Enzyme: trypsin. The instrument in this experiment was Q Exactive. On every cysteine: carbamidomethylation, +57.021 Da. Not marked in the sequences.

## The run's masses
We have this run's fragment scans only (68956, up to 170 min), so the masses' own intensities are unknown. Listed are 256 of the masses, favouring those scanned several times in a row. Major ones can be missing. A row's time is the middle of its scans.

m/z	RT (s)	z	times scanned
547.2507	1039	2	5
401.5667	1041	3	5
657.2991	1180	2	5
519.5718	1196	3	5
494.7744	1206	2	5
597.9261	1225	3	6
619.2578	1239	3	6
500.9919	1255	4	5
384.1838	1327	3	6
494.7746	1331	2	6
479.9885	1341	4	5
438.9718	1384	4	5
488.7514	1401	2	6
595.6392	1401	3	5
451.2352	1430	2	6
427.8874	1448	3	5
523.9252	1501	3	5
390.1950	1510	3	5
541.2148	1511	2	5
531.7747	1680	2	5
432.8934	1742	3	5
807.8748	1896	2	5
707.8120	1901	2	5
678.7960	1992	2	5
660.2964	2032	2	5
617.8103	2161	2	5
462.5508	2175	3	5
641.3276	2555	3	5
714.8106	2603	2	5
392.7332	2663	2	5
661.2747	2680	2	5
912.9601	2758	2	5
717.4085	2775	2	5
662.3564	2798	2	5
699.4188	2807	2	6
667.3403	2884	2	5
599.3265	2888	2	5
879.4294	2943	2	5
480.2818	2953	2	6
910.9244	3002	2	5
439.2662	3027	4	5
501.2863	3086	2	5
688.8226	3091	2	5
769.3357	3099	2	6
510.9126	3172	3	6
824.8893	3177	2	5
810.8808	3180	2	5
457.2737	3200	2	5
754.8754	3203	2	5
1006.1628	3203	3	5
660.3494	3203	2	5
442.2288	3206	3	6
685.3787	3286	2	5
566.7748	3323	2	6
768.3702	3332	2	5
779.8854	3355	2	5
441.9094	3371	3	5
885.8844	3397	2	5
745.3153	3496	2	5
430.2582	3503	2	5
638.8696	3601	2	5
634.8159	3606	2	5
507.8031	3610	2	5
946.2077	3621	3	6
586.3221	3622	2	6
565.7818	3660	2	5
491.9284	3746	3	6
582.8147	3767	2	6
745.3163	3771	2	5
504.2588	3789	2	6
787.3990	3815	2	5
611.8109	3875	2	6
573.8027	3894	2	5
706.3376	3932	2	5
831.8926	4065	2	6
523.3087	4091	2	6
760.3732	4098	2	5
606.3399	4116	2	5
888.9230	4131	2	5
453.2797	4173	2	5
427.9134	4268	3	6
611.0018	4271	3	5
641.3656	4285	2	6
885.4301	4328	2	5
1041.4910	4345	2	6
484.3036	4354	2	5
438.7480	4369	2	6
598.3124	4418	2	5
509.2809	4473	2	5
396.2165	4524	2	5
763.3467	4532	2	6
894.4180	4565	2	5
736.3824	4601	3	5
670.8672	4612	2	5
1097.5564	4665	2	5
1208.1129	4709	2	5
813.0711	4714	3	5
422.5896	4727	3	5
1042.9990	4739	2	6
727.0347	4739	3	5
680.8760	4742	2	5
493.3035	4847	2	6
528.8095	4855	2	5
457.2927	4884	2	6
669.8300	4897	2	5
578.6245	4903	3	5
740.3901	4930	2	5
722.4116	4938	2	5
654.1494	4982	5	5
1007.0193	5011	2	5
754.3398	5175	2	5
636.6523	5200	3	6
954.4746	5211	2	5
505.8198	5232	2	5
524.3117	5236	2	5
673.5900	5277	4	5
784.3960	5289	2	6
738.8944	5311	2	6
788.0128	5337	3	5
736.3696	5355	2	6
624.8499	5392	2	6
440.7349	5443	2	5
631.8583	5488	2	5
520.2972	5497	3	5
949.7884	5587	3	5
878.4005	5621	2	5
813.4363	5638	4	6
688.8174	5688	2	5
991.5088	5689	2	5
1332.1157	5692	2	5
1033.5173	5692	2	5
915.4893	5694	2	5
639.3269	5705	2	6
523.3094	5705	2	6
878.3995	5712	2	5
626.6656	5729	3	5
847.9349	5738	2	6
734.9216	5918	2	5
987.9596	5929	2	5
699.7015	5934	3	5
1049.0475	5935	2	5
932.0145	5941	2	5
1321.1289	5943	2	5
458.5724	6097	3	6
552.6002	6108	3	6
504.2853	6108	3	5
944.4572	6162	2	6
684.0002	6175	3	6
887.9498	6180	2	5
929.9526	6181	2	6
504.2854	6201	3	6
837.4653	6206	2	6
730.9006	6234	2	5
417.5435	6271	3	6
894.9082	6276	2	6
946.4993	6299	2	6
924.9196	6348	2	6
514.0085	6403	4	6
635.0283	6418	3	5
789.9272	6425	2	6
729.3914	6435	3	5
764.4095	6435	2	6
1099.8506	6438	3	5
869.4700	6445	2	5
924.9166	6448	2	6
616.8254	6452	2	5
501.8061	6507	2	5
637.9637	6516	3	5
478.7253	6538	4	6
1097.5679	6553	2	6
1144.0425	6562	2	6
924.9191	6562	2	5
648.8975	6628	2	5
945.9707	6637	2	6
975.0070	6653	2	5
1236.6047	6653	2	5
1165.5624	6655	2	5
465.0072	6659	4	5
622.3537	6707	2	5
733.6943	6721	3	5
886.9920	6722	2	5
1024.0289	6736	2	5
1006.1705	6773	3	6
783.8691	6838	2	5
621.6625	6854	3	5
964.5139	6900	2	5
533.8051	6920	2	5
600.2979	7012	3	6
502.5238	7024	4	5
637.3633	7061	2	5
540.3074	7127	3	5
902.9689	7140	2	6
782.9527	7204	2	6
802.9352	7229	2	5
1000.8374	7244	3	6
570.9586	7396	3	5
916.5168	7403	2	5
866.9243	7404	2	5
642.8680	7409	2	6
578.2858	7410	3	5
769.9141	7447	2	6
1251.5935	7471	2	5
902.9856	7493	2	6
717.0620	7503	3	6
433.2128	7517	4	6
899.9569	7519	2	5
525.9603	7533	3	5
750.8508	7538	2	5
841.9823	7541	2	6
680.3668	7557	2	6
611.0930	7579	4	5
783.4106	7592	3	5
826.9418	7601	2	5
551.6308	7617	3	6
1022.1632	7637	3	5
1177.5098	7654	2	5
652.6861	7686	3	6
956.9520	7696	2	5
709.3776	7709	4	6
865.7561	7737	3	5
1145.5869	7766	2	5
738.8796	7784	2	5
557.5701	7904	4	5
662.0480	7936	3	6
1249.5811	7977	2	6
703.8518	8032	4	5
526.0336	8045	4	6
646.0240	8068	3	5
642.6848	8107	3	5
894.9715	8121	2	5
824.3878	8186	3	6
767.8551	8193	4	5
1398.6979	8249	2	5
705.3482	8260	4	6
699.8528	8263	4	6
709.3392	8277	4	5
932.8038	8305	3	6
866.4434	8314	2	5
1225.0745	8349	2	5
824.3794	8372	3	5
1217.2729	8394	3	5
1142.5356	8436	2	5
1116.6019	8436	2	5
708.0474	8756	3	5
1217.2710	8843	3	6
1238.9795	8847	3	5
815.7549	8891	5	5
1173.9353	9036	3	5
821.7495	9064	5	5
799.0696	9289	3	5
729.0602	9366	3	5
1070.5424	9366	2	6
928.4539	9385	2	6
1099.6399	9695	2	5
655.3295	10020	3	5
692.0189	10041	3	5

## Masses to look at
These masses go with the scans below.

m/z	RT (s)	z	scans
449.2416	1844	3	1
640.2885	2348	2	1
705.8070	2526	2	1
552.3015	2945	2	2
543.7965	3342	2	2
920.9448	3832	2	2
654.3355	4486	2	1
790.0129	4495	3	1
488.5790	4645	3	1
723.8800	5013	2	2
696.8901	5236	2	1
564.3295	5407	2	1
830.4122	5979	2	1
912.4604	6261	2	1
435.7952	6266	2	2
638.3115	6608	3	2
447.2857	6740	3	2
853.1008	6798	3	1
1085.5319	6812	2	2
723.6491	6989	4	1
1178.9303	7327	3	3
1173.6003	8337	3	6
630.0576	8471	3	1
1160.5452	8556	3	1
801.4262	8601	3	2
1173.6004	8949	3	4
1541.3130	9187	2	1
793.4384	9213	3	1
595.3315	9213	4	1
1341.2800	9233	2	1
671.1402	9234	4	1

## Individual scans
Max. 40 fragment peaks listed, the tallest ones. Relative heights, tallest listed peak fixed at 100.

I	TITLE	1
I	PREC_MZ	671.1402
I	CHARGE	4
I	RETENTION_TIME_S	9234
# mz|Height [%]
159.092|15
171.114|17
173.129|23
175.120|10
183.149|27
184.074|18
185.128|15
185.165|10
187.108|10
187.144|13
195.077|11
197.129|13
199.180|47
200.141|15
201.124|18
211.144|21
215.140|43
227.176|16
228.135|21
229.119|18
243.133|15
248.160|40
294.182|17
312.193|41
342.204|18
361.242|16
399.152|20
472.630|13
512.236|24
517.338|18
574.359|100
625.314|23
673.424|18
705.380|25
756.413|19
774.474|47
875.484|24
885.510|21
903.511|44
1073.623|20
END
Labelled peaks: 171.114 [int LG], 173.129 [int VT-CO], 183.149 [int PL-CO], 187.144 [int LT-CO], 197.129 [int LT-H2O], 199.180 [int LL-CO], 201.124 [int VT], 211.144 [int PL], 215.140 [int LT], 227.176 [int LL], 229.119 [int DL], 243.133 [int IE], 248.160 [y2], 294.182 [int TPL-H2O], 312.193 [int TPL], 342.204 [int DLL], 361.242 [y3], 399.152 [b4-H2O], 512.236 [b5-H2O], 517.338 [y5], 574.359 [y6], 625.314 [b6-H2O], 673.424 [y7], 756.413 [b7], 774.474 [y8], 885.510 [y9-H2O], 903.511 [y9], 1073.623 [y11]
Leading candidate: ETADLLLLDVTPLTLGIETVGGVLTK - fairly confident, 90%

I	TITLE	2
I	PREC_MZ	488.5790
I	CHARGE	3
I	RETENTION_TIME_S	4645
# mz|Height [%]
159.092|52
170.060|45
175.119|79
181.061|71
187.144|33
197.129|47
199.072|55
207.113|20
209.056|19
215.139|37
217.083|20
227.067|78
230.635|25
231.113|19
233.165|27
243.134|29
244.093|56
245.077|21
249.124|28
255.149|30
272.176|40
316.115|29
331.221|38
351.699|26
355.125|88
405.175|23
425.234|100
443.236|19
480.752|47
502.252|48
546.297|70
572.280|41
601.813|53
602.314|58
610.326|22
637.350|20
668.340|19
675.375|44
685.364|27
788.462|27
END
Labelled peaks: 175.119 [y1], 215.139 [int LE-CO], 217.083 [a2], 227.067 [b2-H2O], 230.635 [y3++], 243.134 [int LE], 244.093 [int DQ], 245.077 [b2], 331.221 [y2], 351.699 [y5++], 355.125 [b3-H2O], 425.234 [y6++], 443.236 [y3-NH3], 480.752 [y7-H2O++], 546.297 [y8++], 572.280 [y4-NH3], 601.813 [y9-NH3++], 602.314 [y9-NH3++ M+1], 610.326 [y9++], 685.364 [y5-NH3]
Leading candidate: EDQLEFLEERR - confident, 99%

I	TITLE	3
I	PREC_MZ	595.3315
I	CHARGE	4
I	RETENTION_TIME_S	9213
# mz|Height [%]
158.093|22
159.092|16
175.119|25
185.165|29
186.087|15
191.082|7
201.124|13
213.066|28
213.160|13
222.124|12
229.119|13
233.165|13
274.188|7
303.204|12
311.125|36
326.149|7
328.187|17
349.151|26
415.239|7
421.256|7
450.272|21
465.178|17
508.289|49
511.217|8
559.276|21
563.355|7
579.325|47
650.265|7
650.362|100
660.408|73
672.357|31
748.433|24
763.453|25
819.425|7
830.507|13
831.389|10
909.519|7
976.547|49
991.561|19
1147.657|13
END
Labelled peaks: 158.093 [y1-NH3], 175.119 [y1], 186.087 [int QG], 201.124 [int DL-CO], 229.119 [int DL], 274.188 [y2], 328.187 [int VDL], 421.256 [y3], 508.289 [y4], 559.276 [b5], 579.325 [y5], 650.362 [y6], 672.357 [b6], 763.453 [y7], 819.425 [b7], 991.561 [y9], 1147.657 [y11]
Leading candidate: DKSDLIFGVQQGVDLIAASFVR - confident, 99%

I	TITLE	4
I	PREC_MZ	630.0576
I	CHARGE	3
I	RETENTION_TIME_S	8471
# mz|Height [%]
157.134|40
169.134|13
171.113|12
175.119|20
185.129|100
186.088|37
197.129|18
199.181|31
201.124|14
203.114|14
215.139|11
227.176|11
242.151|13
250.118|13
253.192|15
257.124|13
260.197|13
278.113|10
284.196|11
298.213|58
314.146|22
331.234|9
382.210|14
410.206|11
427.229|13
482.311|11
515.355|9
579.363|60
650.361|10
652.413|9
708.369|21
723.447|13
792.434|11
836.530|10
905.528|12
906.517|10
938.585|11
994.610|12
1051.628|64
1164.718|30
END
Labelled peaks: 157.134 [a2], 171.113 [int IG], 185.129 [b2], 186.088 [int GQ], 197.129 [int TL-H2O], 199.181 [int LI-CO], 215.139 [int TL], 227.176 [int LI], 242.151 [int QI], 257.124 [int AGQ], 260.197 [y2], 284.196 [int LIG], 298.213 [b3], 314.146 [int GAGQ], 331.234 [y3], 515.355 [y5], 652.413 [y6], 723.447 [y7], 836.530 [y8], 994.610 [y10], 1051.628 [y11], 1164.718 [y12]
Leading candidate: IALIGAGQIGGTLAHLAALK - confident, 99%

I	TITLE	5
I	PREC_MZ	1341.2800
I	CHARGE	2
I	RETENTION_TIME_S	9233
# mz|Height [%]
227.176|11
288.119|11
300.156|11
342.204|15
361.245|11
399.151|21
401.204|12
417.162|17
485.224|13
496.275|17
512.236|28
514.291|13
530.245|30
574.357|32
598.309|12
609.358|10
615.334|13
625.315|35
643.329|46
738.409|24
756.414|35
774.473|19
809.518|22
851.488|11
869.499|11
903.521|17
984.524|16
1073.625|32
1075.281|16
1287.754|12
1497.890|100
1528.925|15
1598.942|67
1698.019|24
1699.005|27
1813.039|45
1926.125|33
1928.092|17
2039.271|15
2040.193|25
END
The same neutral mass as scan 1, in a different charge state and at about the same time. The peaks in common include that scan's b7, y3, y6, y8, y9 and y11.
Labelled peaks: 227.176 [int LL], 288.119 [int TAD], 300.156 [int ADL], 342.204 [int DLL], 361.245 [y3], 399.151 [b4-H2O], 401.204 [int TADL], 417.162 [b4], 512.236 [b5-H2O], 530.245 [b5], 574.357 [y6], 615.334 [a6], 625.315 [b6-H2O], 643.329 [b6], 738.409 [b7-H2O], 756.414 [b7], 774.473 [y8], 851.488 [b8-H2O], 869.499 [b8], 903.521 [y9], 984.524 [b9], 1073.625 [y11], 1287.754 [y13], 1497.890 [y15], 1598.942 [y16], 1698.019 [y17], 1813.039 [y18], 1926.125 [y19]
Leading candidate: ETADLLLLDVTPLTLGIETVGGVLTK - confident, 99%

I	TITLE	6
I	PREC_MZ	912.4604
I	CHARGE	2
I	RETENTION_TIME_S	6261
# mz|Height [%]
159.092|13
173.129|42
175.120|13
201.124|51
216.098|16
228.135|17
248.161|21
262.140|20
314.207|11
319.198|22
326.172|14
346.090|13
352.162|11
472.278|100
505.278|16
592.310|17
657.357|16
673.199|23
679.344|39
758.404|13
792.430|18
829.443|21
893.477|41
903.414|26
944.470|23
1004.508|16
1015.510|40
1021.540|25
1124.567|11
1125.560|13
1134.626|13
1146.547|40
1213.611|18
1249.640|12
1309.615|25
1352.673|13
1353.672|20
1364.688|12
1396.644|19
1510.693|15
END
Labelled peaks: 173.129 [a2], 201.124 [b2], 228.135 [int LN], 262.140 [y2], 314.207 [b3], 326.172 [int PLD], 472.278 [y4], 657.357 [y6], 758.404 [y7], 829.443 [y8], 944.470 [y9], 1015.510 [y10], 1146.547 [y11], 1309.615 [y12], 1396.644 [y13], 1510.693 [y14]
Leading candidate: SLLNSYMADATGQPLDK - fairly confident, 90%

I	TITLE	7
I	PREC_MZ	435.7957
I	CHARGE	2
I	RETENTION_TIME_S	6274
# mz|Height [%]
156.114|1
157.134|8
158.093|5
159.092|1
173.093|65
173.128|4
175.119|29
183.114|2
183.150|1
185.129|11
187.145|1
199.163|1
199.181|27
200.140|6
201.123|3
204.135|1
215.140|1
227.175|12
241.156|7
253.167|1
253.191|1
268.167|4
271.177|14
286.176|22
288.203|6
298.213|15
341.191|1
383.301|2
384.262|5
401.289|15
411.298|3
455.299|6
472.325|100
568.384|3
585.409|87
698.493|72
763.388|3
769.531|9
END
Labelled peaks: 157.134 [int AL-CO], 158.093 [y1-NH3], 173.093 [b2], 175.119 [y1], 185.129 [int AL], 199.181 [int LL-CO], 227.175 [int LL], 268.167 [b3-H2O], 271.177 [y2-NH3], 286.176 [b3], 288.203 [y2], 298.213 [int ALL], 384.262 [y3-NH3], 401.289 [y3], 411.298 [int LLAL], 455.299 [y4-NH3], 472.325 [y4], 568.384 [y5-NH3], 585.409 [y5], 698.493 [y6], 769.531 [y7]
Leading candidate: TALLALLR - confident, 99%

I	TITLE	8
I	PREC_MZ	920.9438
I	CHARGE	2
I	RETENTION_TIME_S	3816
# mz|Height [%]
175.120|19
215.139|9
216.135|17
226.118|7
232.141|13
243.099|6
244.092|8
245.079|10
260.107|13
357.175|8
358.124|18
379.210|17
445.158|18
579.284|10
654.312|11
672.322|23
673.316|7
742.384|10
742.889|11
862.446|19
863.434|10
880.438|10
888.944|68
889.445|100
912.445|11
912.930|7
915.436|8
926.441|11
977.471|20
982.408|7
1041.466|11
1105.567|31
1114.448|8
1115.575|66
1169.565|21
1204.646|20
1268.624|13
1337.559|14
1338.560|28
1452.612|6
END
Labelled peaks: 175.120 [y1], 232.141 [y2], 243.099 [b2], 358.124 [b3], 379.210 [y3], 445.158 [b4], 579.284 [y5], 654.312 [b6-H2O], 672.322 [b6], 742.384 [y13++], 742.889 [y13++ M+1], 862.446 [y8-CH4SO], 888.944 [p-CH4SO++], 889.445 [p-CH4SO++ M+1], 915.436 [b8], 926.441 [y8], 977.471 [y9-CH4SO], 1041.466 [y9], 1105.567 [y10-CH4SO], 1169.565 [y10], 1268.624 [y11]
Leading candidate: (ac)-AEDSKVKDM(ox)SLAEFGR - confident, 99%

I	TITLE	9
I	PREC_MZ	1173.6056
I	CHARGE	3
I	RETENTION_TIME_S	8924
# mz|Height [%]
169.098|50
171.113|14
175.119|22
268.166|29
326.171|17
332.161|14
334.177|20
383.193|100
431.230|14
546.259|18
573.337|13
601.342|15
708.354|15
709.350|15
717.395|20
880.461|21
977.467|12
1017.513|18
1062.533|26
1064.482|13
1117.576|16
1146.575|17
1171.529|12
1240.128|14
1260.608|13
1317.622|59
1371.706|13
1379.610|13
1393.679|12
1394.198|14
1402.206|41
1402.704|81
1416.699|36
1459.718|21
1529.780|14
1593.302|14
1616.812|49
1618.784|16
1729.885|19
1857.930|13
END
Labelled peaks: no assignments
Leading candidate: unidentified

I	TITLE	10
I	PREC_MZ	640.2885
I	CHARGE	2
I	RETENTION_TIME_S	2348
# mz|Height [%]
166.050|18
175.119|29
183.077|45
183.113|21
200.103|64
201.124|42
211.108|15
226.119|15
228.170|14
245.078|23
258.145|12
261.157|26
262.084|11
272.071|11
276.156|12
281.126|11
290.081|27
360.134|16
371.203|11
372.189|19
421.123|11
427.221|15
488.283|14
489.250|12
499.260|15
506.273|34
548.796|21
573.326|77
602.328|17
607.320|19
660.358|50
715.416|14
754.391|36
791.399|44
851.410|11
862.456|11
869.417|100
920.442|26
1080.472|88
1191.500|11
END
Labelled peaks: 183.077 [b2-NH3], 200.103 [b2], 258.145 [y2-H2O], 262.084 [int CE-CO], 272.071 [int CE-H2O], 276.156 [y2], 290.081 [int CE], 360.134 [b3], 421.123 [int CEM], 427.221 [int P(ox)ALE], 573.326 [y5], 660.358 [y6], 791.399 [y7], 920.442 [y8], 1080.472 [y9], 1191.500 [y10-NH3]
Leading candidate: AQCEMSP(ox)ALEK - leaning, 70%

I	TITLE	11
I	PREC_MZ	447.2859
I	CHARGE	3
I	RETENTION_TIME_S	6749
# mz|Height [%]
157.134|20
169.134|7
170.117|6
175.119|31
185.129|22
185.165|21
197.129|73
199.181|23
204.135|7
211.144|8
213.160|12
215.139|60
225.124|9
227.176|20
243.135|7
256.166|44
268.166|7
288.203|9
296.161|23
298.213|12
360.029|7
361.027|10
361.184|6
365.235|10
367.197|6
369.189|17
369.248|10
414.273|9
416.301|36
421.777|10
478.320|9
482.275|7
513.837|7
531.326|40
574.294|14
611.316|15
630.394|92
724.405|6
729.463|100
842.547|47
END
Labelled peaks: 157.134 [int IA-CO], 175.119 [y1], 185.129 [int IA], 185.165 [int LV-CO], 199.181 [int LL-CO], 213.160 [int LV], 215.139 [a2], 225.124 [b2-H2O], 227.176 [int LL], 243.135 [b2], 256.166 [int IAA], 288.203 [y2], 296.161 [b3-H2O], 298.213 [int ALL], 365.235 [y6++], 367.197 [b4-H2O], 369.248 [int IAAL], 416.301 [y3], 421.777 [y7++], 478.320 [y8++], 513.837 [y9++], 531.326 [y4], 630.394 [y5], 729.463 [y6], 842.547 [y7]
Leading candidate: EIAALLVVDKLR - confident, 99%

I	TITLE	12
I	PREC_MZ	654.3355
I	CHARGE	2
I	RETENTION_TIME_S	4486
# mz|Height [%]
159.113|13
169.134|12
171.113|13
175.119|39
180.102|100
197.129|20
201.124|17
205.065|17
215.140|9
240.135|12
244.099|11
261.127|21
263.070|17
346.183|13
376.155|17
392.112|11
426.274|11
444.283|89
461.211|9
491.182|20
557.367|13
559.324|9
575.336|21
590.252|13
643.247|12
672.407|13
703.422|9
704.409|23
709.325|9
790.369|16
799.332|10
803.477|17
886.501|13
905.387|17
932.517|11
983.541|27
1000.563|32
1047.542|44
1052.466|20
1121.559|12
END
Labelled peaks: 197.129 [b2-CH4SO], 261.127 [b2], 376.155 [b3], 392.112 [int M(ox)DE], 426.274 [y4-H2O], 444.283 [y4], 491.182 [int M(ox)DEV], 557.367 [y5], 704.409 [y6], 803.477 [y7], 932.517 [y8], 983.541 [y9-CH4SO], 1047.542 [y9]
Leading candidate: IM(ox)DEVM(ox)IPTVK - confident, 99%

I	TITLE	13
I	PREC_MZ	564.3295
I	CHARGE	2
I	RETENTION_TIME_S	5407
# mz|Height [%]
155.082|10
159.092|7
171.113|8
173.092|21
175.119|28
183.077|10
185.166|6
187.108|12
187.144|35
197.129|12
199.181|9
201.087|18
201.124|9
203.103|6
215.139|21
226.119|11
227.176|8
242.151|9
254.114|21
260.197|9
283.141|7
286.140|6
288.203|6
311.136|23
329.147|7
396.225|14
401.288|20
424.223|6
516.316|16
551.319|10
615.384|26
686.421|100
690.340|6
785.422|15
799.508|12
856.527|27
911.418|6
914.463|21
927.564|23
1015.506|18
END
Labelled peaks: 171.113 [int GI], 173.092 [a2], 175.119 [y1], 183.077 [b2-H2O], 199.181 [int LI-CO], 201.087 [b2], 227.176 [int LI], 242.151 [int AGI], 254.114 [b3-H2O], 286.140 [int AVD], 288.203 [y2], 311.136 [b4-H2O], 329.147 [b4], 401.288 [y3], 424.223 [b5-H2O], 516.316 [y4], 615.384 [y5], 686.421 [y6], 799.508 [y7], 856.527 [y8], 927.564 [y9]
Leading candidate: EAAGIAVDLIR - confident, 99%

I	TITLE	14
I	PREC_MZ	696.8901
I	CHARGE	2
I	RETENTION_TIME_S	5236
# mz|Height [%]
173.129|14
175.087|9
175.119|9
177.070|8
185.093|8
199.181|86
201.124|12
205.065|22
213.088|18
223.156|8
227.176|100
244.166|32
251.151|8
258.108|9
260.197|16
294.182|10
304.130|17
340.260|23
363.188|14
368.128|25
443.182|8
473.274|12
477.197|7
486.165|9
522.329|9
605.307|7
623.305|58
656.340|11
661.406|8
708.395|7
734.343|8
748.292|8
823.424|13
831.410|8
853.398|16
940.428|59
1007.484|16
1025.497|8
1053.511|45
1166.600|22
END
Labelled peaks: 173.129 [int IS-CO], 199.181 [a2], 201.124 [int IS], 227.176 [b2], 340.260 [b3], 363.188 [y3], 477.197 [int Q(deam)PYS], 623.305 [y5], 734.343 [y6-H2O], 853.398 [y7], 940.428 [y8], 1053.511 [y9], 1166.600 [y10]
Leading candidate: LLIISTQ(deam)PYSEK - fairly confident, 95%

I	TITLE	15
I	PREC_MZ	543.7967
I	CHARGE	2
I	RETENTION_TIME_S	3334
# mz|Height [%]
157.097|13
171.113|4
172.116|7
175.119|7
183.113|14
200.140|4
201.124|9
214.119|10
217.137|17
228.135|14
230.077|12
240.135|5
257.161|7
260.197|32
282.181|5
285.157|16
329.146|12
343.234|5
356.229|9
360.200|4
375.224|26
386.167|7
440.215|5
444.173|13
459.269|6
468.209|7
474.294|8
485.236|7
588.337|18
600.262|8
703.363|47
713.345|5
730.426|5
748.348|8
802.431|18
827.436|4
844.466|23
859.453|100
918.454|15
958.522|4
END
Labelled peaks: 157.097 [int GV], 200.140 [a3], 214.119 [int NV], 228.135 [b3], 230.077 [int DN], 257.161 [a4], 260.197 [y2], 285.157 [b4], 329.146 [int VDN], 375.224 [y3], 386.167 [int GVDN], 444.173 [int DNVD], 474.294 [y4], 588.337 [y5], 703.363 [y6], 802.431 [y7], 859.453 [y8], 958.522 [y9]
Leading candidate: AGVGVDNVDLK - confident, 99%

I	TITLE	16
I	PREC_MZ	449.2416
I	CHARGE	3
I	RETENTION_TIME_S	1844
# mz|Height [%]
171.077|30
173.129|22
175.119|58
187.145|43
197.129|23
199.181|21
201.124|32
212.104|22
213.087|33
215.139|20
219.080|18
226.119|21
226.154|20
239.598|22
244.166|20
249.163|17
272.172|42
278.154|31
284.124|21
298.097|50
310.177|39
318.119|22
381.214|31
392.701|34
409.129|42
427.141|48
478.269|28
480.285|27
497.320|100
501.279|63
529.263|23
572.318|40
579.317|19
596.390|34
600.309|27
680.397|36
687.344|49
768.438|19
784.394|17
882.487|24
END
Labelled peaks: 310.177 [y2], 381.214 [y3], 480.285 [y4], 529.263 [b5], 600.309 [b11++], 680.397 [y6]
Leading candidate: KEAAEHSLVAYK - fairly confident, 90%

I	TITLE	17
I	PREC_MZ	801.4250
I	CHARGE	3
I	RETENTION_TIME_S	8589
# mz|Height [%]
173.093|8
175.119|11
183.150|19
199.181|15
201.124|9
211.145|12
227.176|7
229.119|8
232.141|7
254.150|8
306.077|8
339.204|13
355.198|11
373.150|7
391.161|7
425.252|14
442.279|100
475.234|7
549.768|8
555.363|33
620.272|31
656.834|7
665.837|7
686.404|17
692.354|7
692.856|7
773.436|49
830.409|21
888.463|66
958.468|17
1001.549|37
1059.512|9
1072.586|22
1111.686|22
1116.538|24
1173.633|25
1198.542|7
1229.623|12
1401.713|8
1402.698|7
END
Labelled peaks: 173.093 [int TA], 175.119 [y1], 183.150 [int IP-CO], 211.145 [int IP], 229.119 [b4-H2O++], 232.141 [y2], 355.198 [int P(ox)IQ], 425.252 [y4-NH3], 442.279 [y4], 475.234 [b4], 549.768 [b10-H2O++], 555.363 [y5], 656.834 [b12-H2O++], 665.837 [b12++], 686.404 [y6], 692.354 [b13-H2O++], 692.856 [b13-H2O++ M+1], 773.436 [y7], 830.409 [b7], 888.463 [y8], 958.468 [b8], 1001.549 [y9], 1059.512 [b9], 1072.586 [y10], 1116.538 [b10], 1173.633 [y11], 1229.623 [b11], 1401.713 [b13]
Leading candidate: KSVCEP(ox)IQTGITAIDSMIPIGR - doubtful, 35%

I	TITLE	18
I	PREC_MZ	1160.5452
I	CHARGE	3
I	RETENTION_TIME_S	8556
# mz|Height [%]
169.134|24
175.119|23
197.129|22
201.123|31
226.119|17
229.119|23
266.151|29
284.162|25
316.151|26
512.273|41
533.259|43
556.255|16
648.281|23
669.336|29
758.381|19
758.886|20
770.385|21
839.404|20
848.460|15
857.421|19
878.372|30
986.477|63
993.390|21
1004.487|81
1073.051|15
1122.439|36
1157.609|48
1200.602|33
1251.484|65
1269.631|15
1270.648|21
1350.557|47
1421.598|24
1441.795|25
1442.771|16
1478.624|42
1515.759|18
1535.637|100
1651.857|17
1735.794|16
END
Labelled peaks: 266.151 [int PVS-H2O], 284.162 [int PVS], 316.151 [int SID], 512.273 [int PVSID], 556.255 [b5], 669.336 [b6], 758.381 [b14++], 758.886 [b14++ M+1], 770.385 [b7], 839.404 [b8-H2O], 857.421 [b8], 986.477 [b9-H2O], 1004.487 [b9], 1200.602 [b11], 1269.631 [b12-H2O], 1515.759 [b14]
Leading candidate: FGVHDITSFPVSIDIDSLSGGVDEVAETEGEEE - tentative, 60%

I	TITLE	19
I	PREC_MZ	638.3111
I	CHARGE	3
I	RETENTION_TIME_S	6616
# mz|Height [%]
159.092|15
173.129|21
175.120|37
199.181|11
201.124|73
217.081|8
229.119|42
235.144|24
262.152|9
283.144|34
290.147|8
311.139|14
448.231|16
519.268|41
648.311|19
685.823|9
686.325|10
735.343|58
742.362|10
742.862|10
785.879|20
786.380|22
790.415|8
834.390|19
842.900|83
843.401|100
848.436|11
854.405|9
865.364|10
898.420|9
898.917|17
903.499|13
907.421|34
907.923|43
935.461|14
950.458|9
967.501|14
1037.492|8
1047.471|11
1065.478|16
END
Labelled peaks: 159.092 [W immonium], 175.120 [y1], 201.124 [a2], 217.081 [int SE], 229.119 [b2], 262.152 [y2], 448.231 [y3], 519.268 [y4], 648.311 [y5], 685.823 [y12++], 686.325 [y12++ M+1], 735.343 [y6], 742.362 [y13++], 742.862 [y13++ M+1], 785.879 [y14++], 786.380 [y14++ M+1], 834.390 [y15-NH3++], 842.900 [y15++], 843.401 [y15++ M+1], 848.436 [y7], 865.364 [b8], 898.420 [y16-H2O++], 898.917 [y16-NH3++], 907.421 [y16++], 907.923 [y16++ M+1], 935.461 [y8], 1037.492 [a10], 1047.471 [b10-H2O], 1065.478 [b10]
Leading candidate: VENSLNEGLSLSEAWSR with a sodium ion in place of a proton (+21.982 Da); the site is not settled - fairly confident, 90%

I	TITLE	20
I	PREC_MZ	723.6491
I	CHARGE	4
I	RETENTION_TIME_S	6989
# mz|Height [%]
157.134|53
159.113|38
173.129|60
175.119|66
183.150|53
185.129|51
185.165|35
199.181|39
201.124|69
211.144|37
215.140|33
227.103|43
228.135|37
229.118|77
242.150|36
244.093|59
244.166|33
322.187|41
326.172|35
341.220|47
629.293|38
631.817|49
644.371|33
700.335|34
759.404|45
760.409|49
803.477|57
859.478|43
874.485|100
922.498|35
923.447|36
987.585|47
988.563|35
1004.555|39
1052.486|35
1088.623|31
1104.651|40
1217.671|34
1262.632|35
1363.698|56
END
Labelled peaks: 157.134 [a2], 185.129 [b2], 244.166 [y2], 341.220 [y3], 631.817 [y11++], 1052.486 [y9], 1262.632 [y11], 1363.698 [y12]
Leading candidate: ALAAVGFNITSIRDVTPIAH(ox)NGCRPPK - doubtful, 20%; ALAAVGFNITSIRDVTP(ox)IAHNGCRPPK - doubtful, 10%

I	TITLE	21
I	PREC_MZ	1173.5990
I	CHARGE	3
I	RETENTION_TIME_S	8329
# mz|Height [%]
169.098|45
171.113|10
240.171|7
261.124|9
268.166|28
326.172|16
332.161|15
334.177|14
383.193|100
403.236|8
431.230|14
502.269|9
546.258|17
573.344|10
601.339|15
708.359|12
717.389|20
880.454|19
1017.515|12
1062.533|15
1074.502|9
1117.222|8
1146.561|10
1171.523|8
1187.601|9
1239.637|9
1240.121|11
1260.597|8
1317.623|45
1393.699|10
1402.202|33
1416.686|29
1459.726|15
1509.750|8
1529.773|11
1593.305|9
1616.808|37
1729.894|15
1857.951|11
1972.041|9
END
Labelled peaks: no assignments
Leading candidate: no confident match

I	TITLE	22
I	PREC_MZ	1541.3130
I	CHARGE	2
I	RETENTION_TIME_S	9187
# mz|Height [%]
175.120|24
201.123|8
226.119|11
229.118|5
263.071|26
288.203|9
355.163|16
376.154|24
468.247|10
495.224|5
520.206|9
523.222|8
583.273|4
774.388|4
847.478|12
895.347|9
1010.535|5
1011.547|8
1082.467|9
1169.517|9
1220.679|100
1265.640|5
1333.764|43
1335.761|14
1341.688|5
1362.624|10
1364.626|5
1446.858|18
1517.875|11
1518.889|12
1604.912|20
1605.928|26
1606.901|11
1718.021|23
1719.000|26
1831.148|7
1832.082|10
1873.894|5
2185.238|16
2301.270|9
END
Labelled peaks: 175.120 [y1], 201.123 [int LS], 263.071 [b2], 288.203 [y2], 355.163 [int PEQ], 376.154 [b3], 468.247 [int PEQI], 495.224 [a4], 520.206 [int FEQD], 523.222 [b4], 847.478 [y7], 895.347 [b7], 1010.535 [y8], 1220.679 [y10], 1333.764 [y11], 1446.858 [y12], 1517.875 [y13], 1518.889 [y13 M+1], 1604.912 [y14], 1605.928 [y14 M+1], 1718.021 [y15], 2185.238 [y19]
Leading candidate: DM(ox)IFEQDPEQILSAILPLYFNGQILR at M+2 - confident, 99%

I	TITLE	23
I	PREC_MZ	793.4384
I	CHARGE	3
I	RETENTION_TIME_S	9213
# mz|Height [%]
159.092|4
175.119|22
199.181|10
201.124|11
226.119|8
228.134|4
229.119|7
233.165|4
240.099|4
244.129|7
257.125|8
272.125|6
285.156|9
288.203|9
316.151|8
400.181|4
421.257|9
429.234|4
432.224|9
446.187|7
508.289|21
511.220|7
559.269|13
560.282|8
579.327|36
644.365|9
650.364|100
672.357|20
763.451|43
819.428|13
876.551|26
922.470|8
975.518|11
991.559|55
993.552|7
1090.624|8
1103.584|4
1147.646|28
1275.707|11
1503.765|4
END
The same neutral mass as scan 3, in a different charge state and at about the same time. Recurring here: scan 3's y1, y3, y4, y5, y6, y7, y9 and y11.
Labelled peaks: 175.119 [y1], 201.124 [int DL-CO], 226.119 [b2-H2O], 228.134 [int VQ], 229.119 [int DL], 244.129 [b2], 257.125 [int QQ], 272.125 [int GVD], 285.156 [int GVQ], 316.151 [int SDL], 400.181 [int QGVD], 421.257 [y3], 429.234 [int SDLI], 432.224 [int FGVQ], 446.187 [b4], 508.289 [y4], 559.269 [b5], 579.327 [y5], 644.365 [a6], 650.364 [y6], 672.357 [b6], 763.451 [y7], 819.428 [b7], 975.518 [b9], 991.559 [y9], 1090.624 [y10], 1103.584 [b10], 1147.646 [y11], 1275.707 [y12]
Leading candidate: DKSDLIFGVQQGVDLIAASFVR - confident, 99%

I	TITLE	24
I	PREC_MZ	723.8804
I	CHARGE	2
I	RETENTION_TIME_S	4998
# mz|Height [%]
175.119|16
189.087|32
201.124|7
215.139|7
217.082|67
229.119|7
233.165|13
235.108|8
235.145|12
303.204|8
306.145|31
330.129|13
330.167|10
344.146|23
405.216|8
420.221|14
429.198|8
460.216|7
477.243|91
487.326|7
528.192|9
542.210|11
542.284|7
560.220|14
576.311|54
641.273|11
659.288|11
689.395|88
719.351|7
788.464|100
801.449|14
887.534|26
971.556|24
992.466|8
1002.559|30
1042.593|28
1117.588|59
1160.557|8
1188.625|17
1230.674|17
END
Labelled peaks: 175.119 [y1], 189.087 [a2], 201.124 [int ID-CO], 217.082 [b2], 229.119 [int ID], 330.129 [int DDV], 330.167 [b3], 344.146 [int IDD], 420.221 [y4], 429.198 [int DDVV], 460.216 [y5-NH3], 477.243 [y5], 542.210 [b5-H2O], 560.220 [b5], 576.311 [y6], 641.273 [b6-H2O], 659.288 [b6], 689.395 [y7], 788.464 [y8], 887.534 [y9], 1002.559 [y10], 1117.588 [y11], 1230.674 [y12]
Leading candidate: SEIDDVVLVGGSTR - confident, 99%

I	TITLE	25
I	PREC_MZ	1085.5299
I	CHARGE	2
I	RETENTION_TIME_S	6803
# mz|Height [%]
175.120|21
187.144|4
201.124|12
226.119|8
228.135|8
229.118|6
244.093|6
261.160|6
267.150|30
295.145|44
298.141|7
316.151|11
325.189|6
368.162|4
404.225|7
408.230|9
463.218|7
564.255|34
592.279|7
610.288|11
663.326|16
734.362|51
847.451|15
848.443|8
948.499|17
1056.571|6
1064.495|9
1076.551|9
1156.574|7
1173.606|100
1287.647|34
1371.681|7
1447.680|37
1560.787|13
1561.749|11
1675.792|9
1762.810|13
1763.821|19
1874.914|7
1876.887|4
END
Labelled peaks: 175.120 [y1], 201.124 [int IS], 226.119 [int PQ], 229.118 [int DL], 261.160 [int FI], 298.141 [int ISD-H2O], 316.151 [int ISD], 404.225 [y3], 463.218 [int FISD], 564.255 [y4], 663.326 [y5], 734.362 [y6], 847.451 [y7], 948.499 [y8], 1076.551 [y9], 1156.574 [y10-NH3], 1173.606 [y10], 1287.647 [y11], 1447.680 [y12], 1675.792 [y14], 1762.810 [y15], 1763.821 [y15 M+1]
Leading candidate: M(ox)FISDLCNPQTIAVCQTR - fairly confident, 90%

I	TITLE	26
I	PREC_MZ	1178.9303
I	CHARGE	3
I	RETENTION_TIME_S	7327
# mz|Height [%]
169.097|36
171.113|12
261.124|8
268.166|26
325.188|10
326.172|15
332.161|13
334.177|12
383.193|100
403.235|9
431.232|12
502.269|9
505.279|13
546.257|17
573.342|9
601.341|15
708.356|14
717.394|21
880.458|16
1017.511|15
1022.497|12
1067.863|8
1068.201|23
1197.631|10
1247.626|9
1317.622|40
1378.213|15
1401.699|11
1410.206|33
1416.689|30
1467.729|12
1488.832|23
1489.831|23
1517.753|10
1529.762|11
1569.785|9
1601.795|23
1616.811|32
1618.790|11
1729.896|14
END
Labelled peaks: no assignments
Leading candidate: not identified

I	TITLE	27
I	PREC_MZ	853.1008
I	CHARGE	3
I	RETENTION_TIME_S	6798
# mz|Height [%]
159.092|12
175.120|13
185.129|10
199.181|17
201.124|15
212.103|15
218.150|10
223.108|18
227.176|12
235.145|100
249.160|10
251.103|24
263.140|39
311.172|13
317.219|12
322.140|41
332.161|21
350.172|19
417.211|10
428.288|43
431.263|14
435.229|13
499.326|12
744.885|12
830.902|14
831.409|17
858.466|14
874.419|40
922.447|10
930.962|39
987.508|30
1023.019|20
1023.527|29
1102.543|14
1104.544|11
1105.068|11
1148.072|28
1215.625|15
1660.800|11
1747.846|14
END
Labelled peaks: no assignments
Leading candidate: no confident match

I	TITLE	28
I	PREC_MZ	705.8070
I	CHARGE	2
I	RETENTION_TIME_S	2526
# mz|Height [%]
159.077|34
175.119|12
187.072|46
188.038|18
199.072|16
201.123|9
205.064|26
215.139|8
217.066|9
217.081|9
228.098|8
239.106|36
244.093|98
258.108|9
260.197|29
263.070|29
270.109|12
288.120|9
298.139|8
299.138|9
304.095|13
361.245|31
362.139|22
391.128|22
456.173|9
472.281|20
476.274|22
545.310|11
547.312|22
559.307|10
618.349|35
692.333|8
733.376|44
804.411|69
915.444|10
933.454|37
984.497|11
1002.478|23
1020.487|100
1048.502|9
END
Labelled peaks: 159.077 [a2], 175.119 [y1], 187.072 [b2], 205.064 [int GM(ox)], 244.093 [b3], 258.108 [int EQ], 391.128 [b4], 476.274 [y4], 547.312 [y5], 804.411 [y7], 915.444 [y8-H2O], 933.454 [y8], 1002.478 [y9-H2O], 1020.487 [y9]
Leading candidate: EGGM(ox)SEEQAAVMR - confident, 99%

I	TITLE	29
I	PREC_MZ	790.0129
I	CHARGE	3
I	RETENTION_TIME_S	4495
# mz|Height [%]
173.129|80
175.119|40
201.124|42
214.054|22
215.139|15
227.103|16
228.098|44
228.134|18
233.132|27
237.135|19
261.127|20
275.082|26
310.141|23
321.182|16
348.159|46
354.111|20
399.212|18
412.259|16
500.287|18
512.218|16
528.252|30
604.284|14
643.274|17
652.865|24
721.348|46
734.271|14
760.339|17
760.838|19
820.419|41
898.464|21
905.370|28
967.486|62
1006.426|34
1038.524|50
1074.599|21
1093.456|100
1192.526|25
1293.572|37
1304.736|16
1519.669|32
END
Labelled peaks: 173.129 [a2], 175.119 [y1], 201.124 [b2], 227.103 [int PE], 228.134 [int IN], 233.132 [int M(ox)I-CO], 261.127 [int M(ox)I], 275.082 [int NC], 348.159 [b3], 399.212 [y3], 528.252 [y4], 643.274 [y5], 760.339 [y13++], 760.838 [y13++ M+1], 905.370 [y7], 1006.426 [y8], 1093.456 [y9], 1192.526 [y10], 1293.572 [y11], 1519.669 [y13]
Leading candidate: TVM(ox)INCNPETVSTDFDESHR - confident, 99%

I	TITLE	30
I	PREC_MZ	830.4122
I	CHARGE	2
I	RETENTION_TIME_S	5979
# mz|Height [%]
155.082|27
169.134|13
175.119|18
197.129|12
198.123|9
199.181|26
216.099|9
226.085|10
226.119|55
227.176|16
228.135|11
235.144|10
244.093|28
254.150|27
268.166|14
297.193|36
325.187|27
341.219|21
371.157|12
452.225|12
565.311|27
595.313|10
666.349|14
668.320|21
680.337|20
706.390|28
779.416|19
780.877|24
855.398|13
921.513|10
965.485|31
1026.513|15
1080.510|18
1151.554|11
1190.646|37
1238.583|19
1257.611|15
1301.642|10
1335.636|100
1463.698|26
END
Labelled peaks: 155.082 [int PG], 169.134 [a2], 175.119 [y1], 197.129 [b2], 226.119 [int PGA], 254.150 [b3], 297.193 [a4], 325.187 [b4], 371.157 [int PSAD], 452.225 [y3], 565.311 [y4], 668.320 [y11++], 680.337 [y5], 780.877 [y14++], 965.485 [y7], 1080.510 [y8], 1151.554 [y9], 1238.583 [y10], 1335.636 [y11], 1463.698 [y13]
Leading candidate: VPGAPSADWVDIYNR - confident, 99%

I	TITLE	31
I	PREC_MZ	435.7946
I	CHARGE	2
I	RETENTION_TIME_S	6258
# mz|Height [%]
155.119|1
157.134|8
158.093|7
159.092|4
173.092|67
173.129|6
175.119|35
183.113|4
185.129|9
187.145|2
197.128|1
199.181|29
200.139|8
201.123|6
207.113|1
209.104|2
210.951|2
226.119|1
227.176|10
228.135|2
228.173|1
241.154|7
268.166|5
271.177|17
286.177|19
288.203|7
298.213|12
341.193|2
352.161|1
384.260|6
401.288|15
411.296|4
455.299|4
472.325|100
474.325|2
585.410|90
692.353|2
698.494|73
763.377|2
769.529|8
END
The same precursor as scan 7 and at about the same time. Shared peaks include that scan's b3, y1, y2, y3, y4, y5, y6 and y7.
Labelled peaks: 157.134 [int AL-CO], 158.093 [y1-NH3], 173.092 [b2], 175.119 [y1], 185.129 [int AL], 199.181 [int LL-CO], 227.176 [int LL], 268.166 [b3-H2O], 271.177 [y2-NH3], 286.177 [b3], 288.203 [y2], 298.213 [int ALL], 384.260 [y3-NH3], 401.288 [y3], 411.296 [int LLAL], 455.299 [y4-NH3], 472.325 [y4], 585.410 [y5], 698.494 [y6], 769.529 [y7]
Leading candidate: TALLALLR - confident, 99%

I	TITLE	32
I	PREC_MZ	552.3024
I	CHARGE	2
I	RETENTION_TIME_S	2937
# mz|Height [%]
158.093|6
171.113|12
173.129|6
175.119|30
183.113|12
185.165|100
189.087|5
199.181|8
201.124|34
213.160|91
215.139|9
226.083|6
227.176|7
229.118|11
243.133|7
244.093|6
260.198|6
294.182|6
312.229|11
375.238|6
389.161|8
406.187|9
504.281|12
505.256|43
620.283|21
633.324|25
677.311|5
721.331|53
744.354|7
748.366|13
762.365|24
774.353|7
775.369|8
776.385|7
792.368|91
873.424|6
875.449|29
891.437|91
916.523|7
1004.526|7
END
Labelled peaks: 158.093 [y1-NH3], 171.113 [int VA], 175.119 [y1], 185.165 [a2], 213.160 [b2], 312.229 [b3], 389.161 [y3-NH3], 406.187 [y3], 505.256 [y4], 620.283 [y5], 721.331 [y6], 774.353 [y7-H2O], 792.368 [y7], 873.424 [y8-H2O], 891.437 [y8], 1004.526 [y9]
Leading candidate: VLVATDVCAR - confident, 99%

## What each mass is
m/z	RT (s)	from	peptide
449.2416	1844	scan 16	KEAAEHSLVAYK
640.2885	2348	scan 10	AQCEMSP(ox)ALEK (uncertain)
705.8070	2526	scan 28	EGGM(ox)SEEQAAVMR
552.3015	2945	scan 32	VLVATDVCAR
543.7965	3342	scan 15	AGVGVDNVDLK
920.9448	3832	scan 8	(ac)-AEDSKVKDM(ox)SLAEFGR
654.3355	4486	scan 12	IM(ox)DEVM(ox)IPTVK
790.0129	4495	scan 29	TVM(ox)INCNPETVSTDFDESHR
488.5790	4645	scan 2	EDQLEFLEERR
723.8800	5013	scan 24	SEIDDVVLVGGSTR
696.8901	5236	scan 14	LLIISTQ(deam)PYSEK
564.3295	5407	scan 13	EAAGIAVDLIR
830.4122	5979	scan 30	VPGAPSADWVDIYNR
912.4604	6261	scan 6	SLLNSYMADATGQPLDK
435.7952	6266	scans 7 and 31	TALLALLR
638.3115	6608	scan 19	VENSLNEGLSLSEAWSR + a sodium ion in place of a proton (+21.982 Da) (site open)
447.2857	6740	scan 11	EIAALLVVDKLR
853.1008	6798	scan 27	unassigned
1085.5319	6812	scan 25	M(ox)FISDLCNPQTIAVCQTR
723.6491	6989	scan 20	ALAAVGFNITSIRDVTPIAH(ox)NGCRPPK (only a guess)
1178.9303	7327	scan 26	unassigned
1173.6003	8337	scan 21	unassigned
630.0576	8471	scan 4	IALIGAGQIGGTLAHLAALK
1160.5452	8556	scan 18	FGVHDITSFPVSIDIDSLSGGVDEVAETEGEEE (uncertain)
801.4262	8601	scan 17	KSVCEP(ox)IQTGITAIDSMIPIGR (only a guess)
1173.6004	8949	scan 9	unassigned
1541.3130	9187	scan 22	DM(ox)IFEQDPEQILSAILPLYFNGQILR at M+2
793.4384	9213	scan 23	DKSDLIFGVQQGVDLIAASFVR
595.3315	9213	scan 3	DKSDLIFGVQQGVDLIAASFVR
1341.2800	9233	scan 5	ETADLLLLDVTPLTLGIETVGGVLTK
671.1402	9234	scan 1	ETADLLLLDVTPLTLGIETVGGVLTK